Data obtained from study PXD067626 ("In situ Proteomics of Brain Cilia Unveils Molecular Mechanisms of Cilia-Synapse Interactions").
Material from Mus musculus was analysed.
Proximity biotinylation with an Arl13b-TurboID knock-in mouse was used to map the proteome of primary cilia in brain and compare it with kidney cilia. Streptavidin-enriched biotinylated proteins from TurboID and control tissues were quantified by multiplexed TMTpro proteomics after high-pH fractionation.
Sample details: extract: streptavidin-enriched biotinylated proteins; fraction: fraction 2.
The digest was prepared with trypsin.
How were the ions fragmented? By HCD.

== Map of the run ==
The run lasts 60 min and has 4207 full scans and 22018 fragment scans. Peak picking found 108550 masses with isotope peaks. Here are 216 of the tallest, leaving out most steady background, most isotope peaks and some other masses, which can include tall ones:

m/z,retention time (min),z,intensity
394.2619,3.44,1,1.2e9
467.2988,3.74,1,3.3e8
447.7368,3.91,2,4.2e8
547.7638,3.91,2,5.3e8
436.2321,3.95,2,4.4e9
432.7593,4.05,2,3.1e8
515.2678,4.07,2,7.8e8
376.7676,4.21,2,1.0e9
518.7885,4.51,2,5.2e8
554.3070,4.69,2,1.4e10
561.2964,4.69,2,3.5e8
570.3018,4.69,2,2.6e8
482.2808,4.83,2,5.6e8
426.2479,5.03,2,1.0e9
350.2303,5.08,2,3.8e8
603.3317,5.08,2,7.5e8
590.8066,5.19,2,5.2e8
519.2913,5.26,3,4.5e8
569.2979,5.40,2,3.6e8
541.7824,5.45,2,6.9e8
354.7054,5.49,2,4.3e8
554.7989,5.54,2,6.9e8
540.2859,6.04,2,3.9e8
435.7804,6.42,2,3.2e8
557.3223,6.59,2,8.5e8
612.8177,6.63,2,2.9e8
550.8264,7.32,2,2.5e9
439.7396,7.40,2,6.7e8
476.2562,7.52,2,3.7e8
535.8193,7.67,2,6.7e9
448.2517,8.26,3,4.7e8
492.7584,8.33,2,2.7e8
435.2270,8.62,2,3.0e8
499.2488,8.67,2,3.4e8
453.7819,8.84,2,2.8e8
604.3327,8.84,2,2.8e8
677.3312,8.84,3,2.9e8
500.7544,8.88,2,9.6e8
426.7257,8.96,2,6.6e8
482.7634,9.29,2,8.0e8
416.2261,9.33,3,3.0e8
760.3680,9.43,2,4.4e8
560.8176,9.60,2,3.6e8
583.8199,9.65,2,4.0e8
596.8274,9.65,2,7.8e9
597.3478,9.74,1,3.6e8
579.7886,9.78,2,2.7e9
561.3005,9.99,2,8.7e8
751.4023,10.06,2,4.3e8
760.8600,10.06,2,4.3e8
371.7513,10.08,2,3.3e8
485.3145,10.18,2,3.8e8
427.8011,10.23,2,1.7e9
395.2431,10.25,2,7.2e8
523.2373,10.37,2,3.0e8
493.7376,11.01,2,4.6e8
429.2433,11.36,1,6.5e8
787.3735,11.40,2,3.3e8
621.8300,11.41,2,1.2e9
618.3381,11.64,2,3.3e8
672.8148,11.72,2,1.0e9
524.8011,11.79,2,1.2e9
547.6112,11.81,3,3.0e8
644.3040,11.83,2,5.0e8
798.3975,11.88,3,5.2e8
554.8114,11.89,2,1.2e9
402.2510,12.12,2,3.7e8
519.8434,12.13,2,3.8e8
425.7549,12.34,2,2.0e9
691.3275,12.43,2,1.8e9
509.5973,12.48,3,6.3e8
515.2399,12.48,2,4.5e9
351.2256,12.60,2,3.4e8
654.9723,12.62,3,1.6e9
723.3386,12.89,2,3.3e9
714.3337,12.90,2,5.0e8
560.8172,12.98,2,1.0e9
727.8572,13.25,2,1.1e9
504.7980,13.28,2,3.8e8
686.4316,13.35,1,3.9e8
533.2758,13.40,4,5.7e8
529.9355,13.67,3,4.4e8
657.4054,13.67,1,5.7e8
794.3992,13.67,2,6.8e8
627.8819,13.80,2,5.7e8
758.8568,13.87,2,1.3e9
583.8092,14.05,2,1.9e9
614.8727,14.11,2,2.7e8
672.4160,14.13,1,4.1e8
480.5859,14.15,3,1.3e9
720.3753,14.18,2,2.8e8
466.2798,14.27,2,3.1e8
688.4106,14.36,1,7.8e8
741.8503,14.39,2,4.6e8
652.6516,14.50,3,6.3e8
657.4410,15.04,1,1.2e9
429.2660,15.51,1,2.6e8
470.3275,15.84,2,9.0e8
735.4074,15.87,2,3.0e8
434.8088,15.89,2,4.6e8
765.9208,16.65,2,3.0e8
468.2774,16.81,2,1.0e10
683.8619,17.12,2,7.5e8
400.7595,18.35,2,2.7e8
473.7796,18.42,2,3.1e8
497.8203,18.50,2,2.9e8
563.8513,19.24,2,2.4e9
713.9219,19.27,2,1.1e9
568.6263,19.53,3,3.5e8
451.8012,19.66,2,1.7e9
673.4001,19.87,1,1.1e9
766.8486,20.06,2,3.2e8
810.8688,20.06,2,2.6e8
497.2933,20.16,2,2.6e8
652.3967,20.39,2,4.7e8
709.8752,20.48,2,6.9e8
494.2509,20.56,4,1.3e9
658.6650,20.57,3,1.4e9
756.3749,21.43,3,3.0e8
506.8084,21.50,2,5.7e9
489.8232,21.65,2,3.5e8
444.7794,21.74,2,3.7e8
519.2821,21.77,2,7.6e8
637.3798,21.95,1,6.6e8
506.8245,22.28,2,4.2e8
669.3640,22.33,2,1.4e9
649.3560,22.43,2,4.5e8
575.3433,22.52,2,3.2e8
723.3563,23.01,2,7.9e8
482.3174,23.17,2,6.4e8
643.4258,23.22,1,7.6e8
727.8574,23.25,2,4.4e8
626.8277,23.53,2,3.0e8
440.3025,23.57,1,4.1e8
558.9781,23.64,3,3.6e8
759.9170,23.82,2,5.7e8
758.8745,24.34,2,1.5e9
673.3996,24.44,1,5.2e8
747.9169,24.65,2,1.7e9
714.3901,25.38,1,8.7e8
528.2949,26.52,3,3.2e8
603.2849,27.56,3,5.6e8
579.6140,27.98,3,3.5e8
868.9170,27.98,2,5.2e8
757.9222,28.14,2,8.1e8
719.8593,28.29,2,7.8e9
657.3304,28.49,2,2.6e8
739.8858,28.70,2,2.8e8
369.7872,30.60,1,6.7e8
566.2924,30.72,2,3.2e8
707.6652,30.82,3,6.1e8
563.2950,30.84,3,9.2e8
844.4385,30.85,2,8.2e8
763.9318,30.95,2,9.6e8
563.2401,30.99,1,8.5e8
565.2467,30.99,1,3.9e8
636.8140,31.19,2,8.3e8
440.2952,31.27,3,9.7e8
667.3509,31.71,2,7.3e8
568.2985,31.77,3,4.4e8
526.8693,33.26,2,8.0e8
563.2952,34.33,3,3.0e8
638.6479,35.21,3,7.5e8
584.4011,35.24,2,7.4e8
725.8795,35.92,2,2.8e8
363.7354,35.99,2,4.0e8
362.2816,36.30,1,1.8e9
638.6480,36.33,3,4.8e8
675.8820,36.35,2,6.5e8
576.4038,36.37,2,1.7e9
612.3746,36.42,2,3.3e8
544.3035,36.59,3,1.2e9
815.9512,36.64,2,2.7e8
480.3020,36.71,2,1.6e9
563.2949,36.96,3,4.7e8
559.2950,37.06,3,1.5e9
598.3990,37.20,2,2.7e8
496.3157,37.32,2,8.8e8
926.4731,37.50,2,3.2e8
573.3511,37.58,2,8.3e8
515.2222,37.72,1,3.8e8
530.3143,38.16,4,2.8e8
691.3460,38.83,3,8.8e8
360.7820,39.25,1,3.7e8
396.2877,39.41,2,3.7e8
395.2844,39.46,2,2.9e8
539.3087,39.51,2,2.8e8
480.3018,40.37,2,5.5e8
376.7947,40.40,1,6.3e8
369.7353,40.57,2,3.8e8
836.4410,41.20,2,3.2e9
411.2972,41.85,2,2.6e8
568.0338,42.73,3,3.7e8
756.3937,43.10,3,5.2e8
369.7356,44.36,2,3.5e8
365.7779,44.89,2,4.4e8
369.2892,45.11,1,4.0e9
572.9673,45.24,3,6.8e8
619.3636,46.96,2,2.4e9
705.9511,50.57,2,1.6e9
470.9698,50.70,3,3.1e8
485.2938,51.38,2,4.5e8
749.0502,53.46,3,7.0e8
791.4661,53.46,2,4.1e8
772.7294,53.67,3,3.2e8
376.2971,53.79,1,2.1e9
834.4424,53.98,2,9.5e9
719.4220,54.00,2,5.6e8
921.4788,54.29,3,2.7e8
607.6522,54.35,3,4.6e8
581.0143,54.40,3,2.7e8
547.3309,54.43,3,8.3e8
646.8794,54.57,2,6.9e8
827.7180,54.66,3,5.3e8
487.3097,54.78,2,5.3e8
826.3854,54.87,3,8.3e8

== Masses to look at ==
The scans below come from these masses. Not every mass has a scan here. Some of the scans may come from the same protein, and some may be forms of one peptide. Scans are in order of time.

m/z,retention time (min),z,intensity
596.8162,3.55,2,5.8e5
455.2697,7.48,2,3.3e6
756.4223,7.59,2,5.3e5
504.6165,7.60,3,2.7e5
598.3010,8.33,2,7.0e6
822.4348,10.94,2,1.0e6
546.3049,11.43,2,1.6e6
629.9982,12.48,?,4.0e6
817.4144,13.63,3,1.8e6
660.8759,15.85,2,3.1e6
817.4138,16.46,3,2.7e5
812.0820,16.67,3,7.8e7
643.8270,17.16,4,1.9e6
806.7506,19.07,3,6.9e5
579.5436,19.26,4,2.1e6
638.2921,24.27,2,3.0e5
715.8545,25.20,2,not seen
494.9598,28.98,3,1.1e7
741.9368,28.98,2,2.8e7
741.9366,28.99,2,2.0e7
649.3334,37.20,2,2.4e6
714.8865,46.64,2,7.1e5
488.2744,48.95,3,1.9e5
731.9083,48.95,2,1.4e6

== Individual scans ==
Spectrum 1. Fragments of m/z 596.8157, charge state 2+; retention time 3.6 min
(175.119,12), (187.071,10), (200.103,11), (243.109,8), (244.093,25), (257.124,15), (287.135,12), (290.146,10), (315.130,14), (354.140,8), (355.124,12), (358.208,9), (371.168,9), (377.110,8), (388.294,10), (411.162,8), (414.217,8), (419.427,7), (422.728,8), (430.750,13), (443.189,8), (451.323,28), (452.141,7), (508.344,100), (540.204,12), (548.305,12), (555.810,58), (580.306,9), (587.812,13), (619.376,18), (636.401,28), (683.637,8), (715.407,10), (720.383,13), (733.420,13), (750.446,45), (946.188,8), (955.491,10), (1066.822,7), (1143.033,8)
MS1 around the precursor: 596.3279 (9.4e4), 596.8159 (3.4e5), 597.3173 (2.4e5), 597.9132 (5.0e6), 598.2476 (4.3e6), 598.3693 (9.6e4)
Likeliest peptide: GEGAQNQGK[+304.2071] (firm, 99%)
Protein: Ribosome-binding protein 1 (Rrbp1, Q99PL5)
Assignments:
mz,ion
508.344,y2
750.446,y4
451.323,y1
636.401,y3
244.093,b3
619.376,y3-NH3
257.124,int GAQ
315.130,b4
733.420,y4-NH3
587.812,prec-H2O(2+)
287.135,a4
540.204,b6-NH3
200.103,int AQ
187.071,b2
371.168,int QNQ
243.109,int QN
443.189,b5

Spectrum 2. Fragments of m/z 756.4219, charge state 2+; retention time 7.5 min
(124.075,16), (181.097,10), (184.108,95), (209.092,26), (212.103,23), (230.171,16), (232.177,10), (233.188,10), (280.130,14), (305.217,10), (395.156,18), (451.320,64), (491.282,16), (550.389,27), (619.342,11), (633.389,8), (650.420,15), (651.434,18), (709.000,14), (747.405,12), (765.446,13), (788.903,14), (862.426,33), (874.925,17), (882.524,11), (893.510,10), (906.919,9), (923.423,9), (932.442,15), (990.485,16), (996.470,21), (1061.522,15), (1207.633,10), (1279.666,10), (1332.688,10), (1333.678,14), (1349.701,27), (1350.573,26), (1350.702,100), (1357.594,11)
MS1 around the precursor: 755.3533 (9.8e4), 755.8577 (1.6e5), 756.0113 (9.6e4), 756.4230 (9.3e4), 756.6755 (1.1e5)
Likeliest peptide: [+304.2071]-GEGAQN[+0.9840]QAK[+304.2071] (firm, 99%)
Protein: Ribosome-binding protein 1 (Rrbp1, Q99PL5)
Assignments:
mz,ion
451.320,y1
862.426,b6
491.282,b2
990.485,b7
650.420,y3
1061.522,b8
765.446,y4
747.405,b5
619.342,b4
893.510,y5
305.217,intact tag
633.389,y3-NH3

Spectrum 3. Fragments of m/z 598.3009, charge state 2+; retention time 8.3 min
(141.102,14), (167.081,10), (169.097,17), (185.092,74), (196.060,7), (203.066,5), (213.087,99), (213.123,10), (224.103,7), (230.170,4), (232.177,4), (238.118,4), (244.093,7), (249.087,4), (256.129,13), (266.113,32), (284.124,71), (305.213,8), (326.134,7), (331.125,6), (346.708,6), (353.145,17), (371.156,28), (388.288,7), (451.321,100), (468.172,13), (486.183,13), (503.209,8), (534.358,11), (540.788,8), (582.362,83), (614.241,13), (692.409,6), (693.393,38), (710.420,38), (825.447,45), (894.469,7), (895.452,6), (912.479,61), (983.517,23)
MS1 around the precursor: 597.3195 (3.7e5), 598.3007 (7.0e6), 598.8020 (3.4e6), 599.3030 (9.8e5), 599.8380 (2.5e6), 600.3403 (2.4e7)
Likeliest peptide: DPASDQMK[+304.2071] (firm, 99%)
Protein: Catalase (Cat, P24270)
Assignments:
mz,ion
451.321,y1
213.087,b2
582.362,y2
185.092,a2
284.124,b3
912.479,y5
825.447,y4
693.393,y3-NH3
710.420,y3
266.113,b3-H2O
371.156,b4
983.517,y6
169.097,int PA
353.145,b4-H2O
141.102,int PA-CO
256.129,a3
468.172,b5-H2O
486.183,b5
614.241,b6
540.788,y7(2+)
305.213,intact tag
894.469,y5-H2O
244.093,int DQ
692.409,y3-H2O
895.452,y5-NH3
331.125,int SDQ
203.066,int SD

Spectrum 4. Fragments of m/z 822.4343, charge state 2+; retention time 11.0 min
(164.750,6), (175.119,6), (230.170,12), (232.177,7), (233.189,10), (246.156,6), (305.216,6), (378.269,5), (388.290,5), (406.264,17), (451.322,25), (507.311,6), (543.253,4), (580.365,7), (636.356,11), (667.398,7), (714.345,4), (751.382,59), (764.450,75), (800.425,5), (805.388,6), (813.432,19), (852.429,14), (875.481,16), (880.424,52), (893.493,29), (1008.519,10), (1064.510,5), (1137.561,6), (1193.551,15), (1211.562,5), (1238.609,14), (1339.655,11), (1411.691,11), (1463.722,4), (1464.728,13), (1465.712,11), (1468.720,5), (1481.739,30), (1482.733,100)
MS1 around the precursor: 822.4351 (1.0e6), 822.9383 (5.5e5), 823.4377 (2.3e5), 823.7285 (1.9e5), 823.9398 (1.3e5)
Likeliest peptide: [+304.2071]-TTEDEPSEK[+304.2071] (firm, 99%)
Protein: Fructose-1,6-bisphosphatase isozyme 2 (Fbp2, P70695)
Assignments:
mz,ion
764.450,y4
751.382,b4
880.424,b5
893.493,y5
451.322,y1
813.432,prec-H2O(2+)
406.264,b1
875.481,y5-H2O
1193.551,b8
1238.609,y8
852.429,a5
636.356,b3
1008.519,y6
667.398,y3
580.365,y2
507.311,b2
305.216,intact tag
1137.561,y7
1064.510,b7
378.269,a1

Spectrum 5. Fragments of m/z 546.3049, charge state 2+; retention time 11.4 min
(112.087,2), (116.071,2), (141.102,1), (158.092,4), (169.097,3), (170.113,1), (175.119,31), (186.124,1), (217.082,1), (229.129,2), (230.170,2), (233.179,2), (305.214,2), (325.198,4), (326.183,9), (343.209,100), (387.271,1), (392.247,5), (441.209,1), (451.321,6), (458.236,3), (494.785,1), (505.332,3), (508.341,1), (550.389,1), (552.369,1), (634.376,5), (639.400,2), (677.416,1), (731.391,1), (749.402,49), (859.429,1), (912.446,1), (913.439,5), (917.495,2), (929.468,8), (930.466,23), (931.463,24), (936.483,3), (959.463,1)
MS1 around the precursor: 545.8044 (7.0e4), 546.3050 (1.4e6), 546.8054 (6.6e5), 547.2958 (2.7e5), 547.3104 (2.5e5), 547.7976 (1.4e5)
Likeliest peptide: [+304.2071]-SIEDPAR (good, 85%); else [+304.2071]-ISEDPAR (speculative, 15%)
Another sequence also explains some of the peaks.
Protein: Echinoderm microtubule-associated protein-like 2 (Eml2, Q7TNG5)
Assignments (first sequence):
mz,ion
343.209,y3
749.402,b4
175.119,y1
326.183,y3-NH3
392.247,b1
634.376,b3
158.092,y1-NH3
325.198,y3-H2O
458.236,y4
169.097,int PA
505.332,b2
305.214,intact tag
229.129,y2-NH3
917.495,b6
112.087,imm(R-NH3)
441.209,y4-NH3
731.391,b4-H2O
141.102,int PA-CO

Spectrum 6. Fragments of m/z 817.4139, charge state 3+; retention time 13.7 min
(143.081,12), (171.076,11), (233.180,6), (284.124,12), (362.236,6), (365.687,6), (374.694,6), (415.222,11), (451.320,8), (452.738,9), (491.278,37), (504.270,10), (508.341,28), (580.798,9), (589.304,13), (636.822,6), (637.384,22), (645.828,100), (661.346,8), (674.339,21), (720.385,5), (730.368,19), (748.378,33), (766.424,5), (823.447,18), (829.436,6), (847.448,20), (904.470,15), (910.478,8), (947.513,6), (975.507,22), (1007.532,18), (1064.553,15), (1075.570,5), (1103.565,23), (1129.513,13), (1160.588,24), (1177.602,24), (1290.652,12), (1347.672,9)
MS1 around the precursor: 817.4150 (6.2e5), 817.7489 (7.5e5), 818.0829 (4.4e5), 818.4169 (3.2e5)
Likeliest peptide: [+304.2071]-GEP[+15.9949]GSVGAQGP[+15.9949]P[+15.9949]GPSGEEGK[+304.2071] (fair, 75%)
Protein: Collagen alpha-2(I) chain (Col1a2, Q01149), if the peptide is right
Assignments:
mz,ion
645.828,y10(2+)
491.278,b2
748.378,b5
508.341,y2
1160.588,b10
1177.602,y9
1103.565,b9
975.507,b8
637.384,y3
674.339,y11(2+)
847.448,b6
730.368,b5-H2O
1007.532,y7
823.447,y5
904.470,b7
1064.553,y8
589.304,y9(2+)
143.081,int P[+15.9949]G-CO
1290.652,y10
284.124,int GP[+15.9949]P[+15.9949]
171.076,int P[+15.9949]G
504.270,y7(2+)
1347.672,y11
451.320,y1
661.346,b4
910.478,y6
947.513,a8
636.822,y10-H2O(2+)
829.436,b6-H2O
362.236,b1
766.424,y4
720.385,a5
1075.570,a9

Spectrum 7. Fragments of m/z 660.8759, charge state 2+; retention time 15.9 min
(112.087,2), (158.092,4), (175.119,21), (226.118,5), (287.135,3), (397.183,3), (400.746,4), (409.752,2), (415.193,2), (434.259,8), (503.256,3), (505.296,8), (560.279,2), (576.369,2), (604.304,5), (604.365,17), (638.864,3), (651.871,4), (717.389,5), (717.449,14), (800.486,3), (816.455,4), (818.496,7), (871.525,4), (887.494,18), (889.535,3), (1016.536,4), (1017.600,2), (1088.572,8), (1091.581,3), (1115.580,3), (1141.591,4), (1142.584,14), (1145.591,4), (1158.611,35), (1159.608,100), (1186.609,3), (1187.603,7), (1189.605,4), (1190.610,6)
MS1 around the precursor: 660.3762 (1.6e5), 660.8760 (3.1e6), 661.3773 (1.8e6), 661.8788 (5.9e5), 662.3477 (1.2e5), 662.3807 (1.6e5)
Likeliest peptide: [+304.2071]-EAVITAQER (firm, 99%)
Protein: Fructose-1,6-bisphosphatase isozyme 2 (Fbp2, P70695)
Assignments:
mz,ion
175.119,y1
887.494,y8
604.365,b3
717.449,b4
505.296,b2
434.259,b1
818.496,b5
717.389,y6
604.304,y5
651.871,prec-H2O(2+)
816.455,y7
871.525,b6-H2O
158.092,y1-NH3
889.535,b6
800.486,b5-H2O
287.135,y2-NH3
503.256,y4
1017.600,b7
415.193,y3-NH3
112.087,imm(R-NH3)
576.369,a3

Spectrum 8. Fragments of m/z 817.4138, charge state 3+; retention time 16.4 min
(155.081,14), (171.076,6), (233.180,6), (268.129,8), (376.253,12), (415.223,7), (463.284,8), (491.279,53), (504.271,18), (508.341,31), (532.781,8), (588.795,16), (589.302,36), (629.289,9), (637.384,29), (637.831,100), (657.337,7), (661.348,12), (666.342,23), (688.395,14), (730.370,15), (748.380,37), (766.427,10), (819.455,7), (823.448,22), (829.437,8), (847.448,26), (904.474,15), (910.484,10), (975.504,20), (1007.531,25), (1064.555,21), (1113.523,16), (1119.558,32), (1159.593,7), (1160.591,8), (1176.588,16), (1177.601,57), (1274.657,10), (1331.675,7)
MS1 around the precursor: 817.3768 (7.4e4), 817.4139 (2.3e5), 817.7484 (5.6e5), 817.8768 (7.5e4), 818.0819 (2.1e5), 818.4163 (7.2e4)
Likeliest peptide: not identified

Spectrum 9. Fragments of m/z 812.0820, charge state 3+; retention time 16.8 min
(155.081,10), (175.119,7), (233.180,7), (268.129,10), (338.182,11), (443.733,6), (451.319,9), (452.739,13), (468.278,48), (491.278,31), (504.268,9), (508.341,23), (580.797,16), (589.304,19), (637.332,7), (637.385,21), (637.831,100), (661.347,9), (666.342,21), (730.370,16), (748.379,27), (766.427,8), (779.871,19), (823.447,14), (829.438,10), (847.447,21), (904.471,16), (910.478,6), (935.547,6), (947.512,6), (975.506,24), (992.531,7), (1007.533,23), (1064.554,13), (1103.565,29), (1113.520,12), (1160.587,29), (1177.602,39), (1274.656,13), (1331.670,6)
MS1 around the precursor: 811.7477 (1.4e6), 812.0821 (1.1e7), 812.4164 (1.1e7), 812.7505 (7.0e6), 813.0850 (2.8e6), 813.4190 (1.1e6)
Likeliest peptide: [+304.2071]-GEP[+15.9949]GSVGAQGPP[+15.9949]GPSGEEGK[+304.2071] (fair, 75%)
Protein: Collagen alpha-2(I) chain (Col1a2, Q01149), if the peptide is right
Assignments:
mz,ion
637.831,y10(2+)
1177.602,y9
491.278,b2
1160.587,b10
1103.565,b9
748.379,b5
975.506,b8
508.341,y2
1007.533,y7
666.342,y11(2+)
637.385,y3
847.447,b6
589.304,y9(2+)
580.797,y9-NH3(2+)
904.471,b7
730.370,y12(2+)
823.447,y5
1274.656,y10
1064.554,y8
268.129,int GPP[+15.9949]
155.081,int GP
829.438,b6-H2O
661.347,b4
451.319,y1
504.268,y7(2+)
766.427,y4
947.512,a8
910.478,y6
1331.670,y11

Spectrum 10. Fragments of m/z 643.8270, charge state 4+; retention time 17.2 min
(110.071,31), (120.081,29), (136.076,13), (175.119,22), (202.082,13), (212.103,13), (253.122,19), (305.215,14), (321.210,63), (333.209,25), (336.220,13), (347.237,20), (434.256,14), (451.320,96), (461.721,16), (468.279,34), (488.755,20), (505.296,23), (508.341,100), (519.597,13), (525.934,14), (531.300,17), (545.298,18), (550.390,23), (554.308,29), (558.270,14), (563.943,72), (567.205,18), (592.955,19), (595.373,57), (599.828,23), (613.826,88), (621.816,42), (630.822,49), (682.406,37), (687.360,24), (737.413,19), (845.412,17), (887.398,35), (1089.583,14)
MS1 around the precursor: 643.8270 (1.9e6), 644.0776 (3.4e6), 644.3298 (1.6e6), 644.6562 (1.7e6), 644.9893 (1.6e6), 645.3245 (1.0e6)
Likeliest peptide: [+304.2071]-EREEQIHFSNDSNSSGK[+304.2071] (firm, 99%)
Protein: Isoform 4 of Microtubule-associated protein 4 (Map4, P27546-4) (or a close relative)
Assignments:
mz,ion
508.341,y2
451.320,y1
613.826,b7(2+)
563.943,b11(3+)
595.373,y3
682.406,y4
110.071,imm(H)
120.081,imm(F)
687.360,b8(2+)
488.755,b5(2+)
592.955,b12(3+)
545.298,b6(2+)
845.412,b11(2+)
1089.583,b6
305.215,intact tag
434.256,b1
202.082,int SN

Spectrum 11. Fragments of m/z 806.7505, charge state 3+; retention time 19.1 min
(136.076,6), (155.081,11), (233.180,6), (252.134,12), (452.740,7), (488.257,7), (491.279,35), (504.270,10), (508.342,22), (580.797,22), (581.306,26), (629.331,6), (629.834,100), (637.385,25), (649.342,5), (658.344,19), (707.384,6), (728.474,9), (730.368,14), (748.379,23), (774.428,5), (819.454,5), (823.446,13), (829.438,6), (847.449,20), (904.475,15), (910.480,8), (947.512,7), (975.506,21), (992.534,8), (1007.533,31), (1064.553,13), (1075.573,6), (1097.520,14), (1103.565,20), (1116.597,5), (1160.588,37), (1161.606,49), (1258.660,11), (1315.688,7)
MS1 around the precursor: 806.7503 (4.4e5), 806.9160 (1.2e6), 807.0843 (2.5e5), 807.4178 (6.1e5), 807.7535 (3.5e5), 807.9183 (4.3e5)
Likeliest peptide: [+304.2071]-GEP[+15.9949]GSVGAQGPPGPSGEEGK[+304.2071] (fair, 70%)
Protein: Collagen alpha-2(I) chain (Col1a2, Q01149), if the peptide is right
Assignments:
mz,ion
629.834,y10(2+)
1161.606,y9
1160.588,b10
491.279,b2
1007.533,y7
581.306,y9(2+)
637.385,y3
748.379,b5
508.342,y2
975.506,b8
1103.565,b9
847.449,b6
658.344,y11(2+)
904.475,b7
730.368,b5-H2O
1064.553,y8
823.446,y5
252.134,int GPP
155.081,int GP
1258.660,y10
504.270,y7(2+)
910.480,y6
947.512,a8
1315.688,y11
829.438,b6-H2O
1075.573,a9
819.454,a6
649.342,y11-H2O(2+)

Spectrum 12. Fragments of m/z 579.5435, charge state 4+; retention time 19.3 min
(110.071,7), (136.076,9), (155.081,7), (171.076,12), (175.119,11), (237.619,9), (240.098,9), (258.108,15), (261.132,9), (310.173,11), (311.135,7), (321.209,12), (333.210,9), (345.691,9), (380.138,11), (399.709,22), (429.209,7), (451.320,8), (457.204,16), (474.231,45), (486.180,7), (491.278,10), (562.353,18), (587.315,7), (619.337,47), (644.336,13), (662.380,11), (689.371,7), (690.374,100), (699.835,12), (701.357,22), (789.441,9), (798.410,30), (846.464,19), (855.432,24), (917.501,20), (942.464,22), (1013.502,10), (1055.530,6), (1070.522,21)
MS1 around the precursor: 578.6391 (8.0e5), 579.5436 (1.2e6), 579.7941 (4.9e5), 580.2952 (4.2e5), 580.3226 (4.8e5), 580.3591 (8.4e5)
Likeliest peptide: [+304.2071]-GEAGAVGAP[+15.9949]GSAGASGPGGLP[+15.9949]GER (fair, 70%)
Protein: Collagen alpha-2(I) chain (Col1a2, Q01149), if the peptide is right
Assignments:
mz,ion
690.374,b5
619.337,b4
474.231,y4
798.410,y8
855.432,y9
701.357,y7
942.464,y10
399.709,y8(2+)
1070.522,y12
917.501,b8
846.464,b7
457.204,y4-NH3
258.108,int EAG
644.336,y6
699.835,y16(2+)
171.076,int P[+15.9949]G
175.119,y1
662.380,a5
1013.502,y11
491.278,b2
789.441,b6
240.098,int EAG-H2O
237.619,y4(2+)
155.081,int GP
587.315,y5

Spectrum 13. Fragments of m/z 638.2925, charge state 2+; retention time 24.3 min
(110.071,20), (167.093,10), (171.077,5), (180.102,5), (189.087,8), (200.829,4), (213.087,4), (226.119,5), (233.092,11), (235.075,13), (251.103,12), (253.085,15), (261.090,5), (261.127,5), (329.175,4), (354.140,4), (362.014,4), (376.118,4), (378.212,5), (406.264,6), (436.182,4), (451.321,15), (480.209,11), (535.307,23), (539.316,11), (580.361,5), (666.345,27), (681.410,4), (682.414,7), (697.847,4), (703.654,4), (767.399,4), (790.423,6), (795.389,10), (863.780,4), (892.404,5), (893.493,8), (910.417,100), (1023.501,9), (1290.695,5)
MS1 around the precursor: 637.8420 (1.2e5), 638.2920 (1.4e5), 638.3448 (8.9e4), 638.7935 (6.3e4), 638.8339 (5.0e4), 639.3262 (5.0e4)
Likeliest peptide: [+304.2071]-TEMEDLM[+15.9949]S (firm, 99%)
Protein: Myosin-9 (Myh9, Q8VDD5)
Assignments:
mz,ion
910.417,b5
666.345,b3
535.307,b2
253.085,y2
235.075,y2-H2O
795.389,b4
1023.501,b6
189.087,y2-CH4SO
406.264,b1
892.404,b5-H2O
261.090,int EM
261.127,int LM[+15.9949]
767.399,a4
376.118,int MED

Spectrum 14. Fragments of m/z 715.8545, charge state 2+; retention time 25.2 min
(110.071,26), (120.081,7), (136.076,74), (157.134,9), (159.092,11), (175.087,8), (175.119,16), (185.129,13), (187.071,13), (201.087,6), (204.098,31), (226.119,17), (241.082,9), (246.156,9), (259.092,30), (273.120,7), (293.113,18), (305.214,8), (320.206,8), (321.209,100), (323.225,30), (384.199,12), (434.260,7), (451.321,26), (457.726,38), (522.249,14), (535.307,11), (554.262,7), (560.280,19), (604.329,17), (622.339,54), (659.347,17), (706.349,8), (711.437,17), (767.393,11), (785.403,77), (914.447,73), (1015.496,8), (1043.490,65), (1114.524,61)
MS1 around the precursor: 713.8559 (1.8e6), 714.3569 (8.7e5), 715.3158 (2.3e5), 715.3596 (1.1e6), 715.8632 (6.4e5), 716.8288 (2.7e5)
Likeliest peptide: [+304.2071]-ETSYEEALAN (firm, 99%)
Protein: Ribosome-binding protein 1 (Rrbp1, Q99PL5)
Assignments:
mz,ion
785.403,b4
136.076,imm(Y)
914.447,b5
1043.490,b6
1114.524,b7
622.339,b3
204.098,y2
259.092,int EE
293.113,int YE
604.329,b3-H2O
187.071,y2-NH3
185.129,int AL
535.307,b2
767.393,b4-H2O
157.134,int AL-CO
241.082,int EE-H2O
305.214,intact tag
1015.496,a6
434.260,b1
201.087,int EA

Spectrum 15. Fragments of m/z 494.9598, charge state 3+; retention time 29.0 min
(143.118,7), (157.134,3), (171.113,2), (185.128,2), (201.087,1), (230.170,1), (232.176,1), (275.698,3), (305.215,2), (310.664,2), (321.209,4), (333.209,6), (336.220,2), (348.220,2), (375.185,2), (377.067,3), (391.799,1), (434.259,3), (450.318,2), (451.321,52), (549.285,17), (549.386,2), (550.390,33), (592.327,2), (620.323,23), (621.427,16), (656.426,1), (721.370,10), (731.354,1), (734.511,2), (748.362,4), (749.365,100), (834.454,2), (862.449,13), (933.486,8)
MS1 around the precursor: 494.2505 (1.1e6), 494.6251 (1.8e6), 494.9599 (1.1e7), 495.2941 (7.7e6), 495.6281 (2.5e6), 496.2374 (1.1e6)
Likeliest peptide: [+304.2071]-EDAELAVK[+304.2071] (firm, 99%)
Protein: 2-Hydroxyacid oxidase 2 (Hao2, Q9NYQ2)
Assignments:
mz,ion
749.365,b4
451.321,y1
550.390,y2
620.323,b3
549.285,b2
621.427,y3
862.449,b5
721.370,a4
933.486,b6
143.118,int AV-CO
434.259,b1
275.698,y2(2+)
157.134,int LA-CO
834.454,a5
185.128,int LA
305.215,intact tag
734.511,y4
592.327,a3
171.113,int AV
731.354,b4-H2O
201.087,int AE

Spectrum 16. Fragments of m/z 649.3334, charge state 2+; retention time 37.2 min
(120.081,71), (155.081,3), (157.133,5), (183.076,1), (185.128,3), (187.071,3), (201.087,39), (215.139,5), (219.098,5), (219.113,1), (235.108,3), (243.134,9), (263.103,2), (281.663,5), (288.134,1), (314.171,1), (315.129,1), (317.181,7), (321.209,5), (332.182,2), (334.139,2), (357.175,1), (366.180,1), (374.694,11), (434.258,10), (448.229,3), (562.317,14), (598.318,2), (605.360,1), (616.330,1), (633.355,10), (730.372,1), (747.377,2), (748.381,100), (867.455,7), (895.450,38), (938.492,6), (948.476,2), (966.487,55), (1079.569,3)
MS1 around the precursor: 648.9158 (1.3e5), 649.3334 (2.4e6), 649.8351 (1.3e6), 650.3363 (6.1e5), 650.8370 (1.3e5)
Likeliest peptide: [+304.2071]-EQADFAIEA (firm, 98%)
Protein: Myosin-9 (Myh9, Q8VDD5) (or a close relative)
Assignments:
mz,ion
748.381,b4
120.081,imm(F)
966.487,b6
201.087,y2-H2O
895.450,b5
562.317,b2
434.258,b1
633.355,b3
243.134,int IE
867.455,a5
938.492,a6
157.133,int AI-CO
215.139,int IE-CO
219.098,y2
1079.569,b7
187.071,int AD
185.128,int AI
235.108,int DF-CO
263.103,int DF
332.182,y3
334.139,int ADF
948.476,b6-H2O
315.129,int QAD
730.372,b4-H2O
616.330,b3-NH3
605.360,a3
219.113,int FA
314.171,y3-H2O

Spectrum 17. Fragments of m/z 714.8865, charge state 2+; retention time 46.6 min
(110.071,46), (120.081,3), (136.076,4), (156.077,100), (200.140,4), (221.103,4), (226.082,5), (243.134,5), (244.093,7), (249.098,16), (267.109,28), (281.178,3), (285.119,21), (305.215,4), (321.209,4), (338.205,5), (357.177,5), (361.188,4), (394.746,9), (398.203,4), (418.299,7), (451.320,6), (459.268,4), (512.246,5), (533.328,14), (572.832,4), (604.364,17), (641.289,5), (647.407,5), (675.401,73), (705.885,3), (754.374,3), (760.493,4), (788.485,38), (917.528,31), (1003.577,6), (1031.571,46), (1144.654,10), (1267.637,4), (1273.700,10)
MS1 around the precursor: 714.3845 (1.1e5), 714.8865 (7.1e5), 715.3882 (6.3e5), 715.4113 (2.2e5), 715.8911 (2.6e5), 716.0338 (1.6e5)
Likeliest peptide: [+304.2071]-LDAAIENIEH (firm, 99%)
Protein: Leucine-rich PPR motif-containing protein, mitochondrial (Lrpprc, Q6PB66)
Assignments:
mz,ion
156.077,y1
675.401,b4
1031.571,b7
110.071,imm(H)
788.485,b5
917.528,b6
267.109,y2-H2O
285.119,y2
604.364,b3
533.328,b2
1144.654,b8
1273.700,b9
418.299,b1
244.093,int EN
1003.577,a7
243.134,int IE
647.407,a4
641.289,y5
512.246,y4
357.177,int IEN
226.082,int EN-H2O
760.493,a5
398.203,y3
305.215,intact tag
705.885,prec-H2O(2+)
754.374,y6

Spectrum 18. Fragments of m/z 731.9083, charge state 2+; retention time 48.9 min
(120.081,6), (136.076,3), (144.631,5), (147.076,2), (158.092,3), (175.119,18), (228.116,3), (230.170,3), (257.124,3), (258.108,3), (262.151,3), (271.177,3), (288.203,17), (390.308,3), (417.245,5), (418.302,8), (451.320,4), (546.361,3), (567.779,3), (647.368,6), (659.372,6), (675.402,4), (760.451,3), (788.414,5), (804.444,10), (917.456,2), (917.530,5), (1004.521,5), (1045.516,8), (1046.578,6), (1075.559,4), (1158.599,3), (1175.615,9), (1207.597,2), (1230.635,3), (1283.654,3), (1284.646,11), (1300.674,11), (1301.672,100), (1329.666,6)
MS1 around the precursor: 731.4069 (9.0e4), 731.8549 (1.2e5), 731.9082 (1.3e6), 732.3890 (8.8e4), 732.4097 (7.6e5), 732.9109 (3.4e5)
Likeliest peptide: [+304.2071]-IQEELEELR (firm, 99%)
Protein: a variant or close relative of Ribosome-binding protein 1 (Rrbp1, Q99PL5)
Assignments:
mz,ion
175.119,y1
288.203,y2
804.444,b4
1175.615,b7
418.302,b1
1045.516,y8
659.372,y5
1046.578,b6
417.245,y3
788.414,y6
917.530,b5
675.402,b3
546.361,b2
158.092,y1-NH3
390.308,a1
1158.599,b7-NH3
271.177,y2-NH3
917.456,y7

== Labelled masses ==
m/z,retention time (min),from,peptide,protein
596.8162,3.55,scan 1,GEGAQNQGK[+304.2071],Rrbp1
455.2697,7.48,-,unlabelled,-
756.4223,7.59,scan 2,[+304.2071]-GEGAQN[+0.9840]QAK[+304.2071],Rrbp1
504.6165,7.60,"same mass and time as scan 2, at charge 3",[+304.2071]-GEGAQN[+0.9840]QAK[+304.2071],Rrbp1
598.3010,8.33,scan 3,DPASDQMK[+304.2071],Cat
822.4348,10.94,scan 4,[+304.2071]-TTEDEPSEK[+304.2071],Fbp2
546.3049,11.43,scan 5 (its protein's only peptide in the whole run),[+304.2071]-SIEDPAR,Eml2 (rests on one peptide)
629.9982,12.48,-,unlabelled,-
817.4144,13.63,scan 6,[+304.2071]-GEP[+15.9949]GSVGAQGP[+15.9949]P[+15.9949]GPSGEEGK[+304.2071] (uncertain),"Col1a2, if the peptide is right"
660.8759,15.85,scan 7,[+304.2071]-EAVITAQER,Fbp2
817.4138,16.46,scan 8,unlabelled,-
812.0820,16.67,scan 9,[+304.2071]-GEP[+15.9949]GSVGAQGPP[+15.9949]GPSGEEGK[+304.2071] (uncertain),"Col1a2, if the peptide is right"
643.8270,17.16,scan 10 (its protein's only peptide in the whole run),[+304.2071]-EREEQIHFSNDSNSSGK[+304.2071],Map4 (or a close relative) (rests on one peptide)
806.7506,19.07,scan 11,[+304.2071]-GEP[+15.9949]GSVGAQGPPGPSGEEGK[+304.2071] (uncertain),"Col1a2, if the peptide is right"
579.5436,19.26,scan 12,[+304.2071]-GEAGAVGAP[+15.9949]GSAGASGPGGLP[+15.9949]GER (uncertain),"Col1a2, if the peptide is right"
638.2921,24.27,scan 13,[+304.2071]-TEMEDLM[+15.9949]S,Myh9
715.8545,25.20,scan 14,[+304.2071]-ETSYEEALAN,Rrbp1
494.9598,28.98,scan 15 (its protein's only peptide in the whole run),[+304.2071]-EDAELAVK[+304.2071],Hao2 (rests on one peptide)
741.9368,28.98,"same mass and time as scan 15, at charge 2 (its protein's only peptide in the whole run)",[+304.2071]-EDAELAVK[+304.2071],Hao2 (rests on one peptide)
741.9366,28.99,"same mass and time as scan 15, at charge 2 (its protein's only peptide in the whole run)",[+304.2071]-EDAELAVK[+304.2071],Hao2 (rests on one peptide)
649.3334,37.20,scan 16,[+304.2071]-EQADFAIEA,Myh9 (or a close relative)
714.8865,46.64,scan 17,[+304.2071]-LDAAIENIEH,Lrpprc
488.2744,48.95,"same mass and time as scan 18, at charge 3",[+304.2071]-IQEELEELR,a variant or close relative of Rrbp1
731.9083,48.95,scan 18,[+304.2071]-IQEELEELR,a variant or close relative of Rrbp1

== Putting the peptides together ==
- Scans 1, 2, 14 and 18: 4 peptides of Ribosome-binding protein 1 (Rrbp1, Q99PL5) or of its close relatives.
- Scans 4 and 7: 2 peptides of Fructose-1,6-bisphosphatase isozyme 2 (Fbp2, P70695). These scans cover residues 102-110 and 143-151 of its 339 residues.
- Scans 13 and 16: 2 peptides of Myosin-9 (Myh9, Q8VDD5). These scans cover residues 408-416 and 1504-1511 of its 1960 residues. 1 of the peptides could also come from a close relative.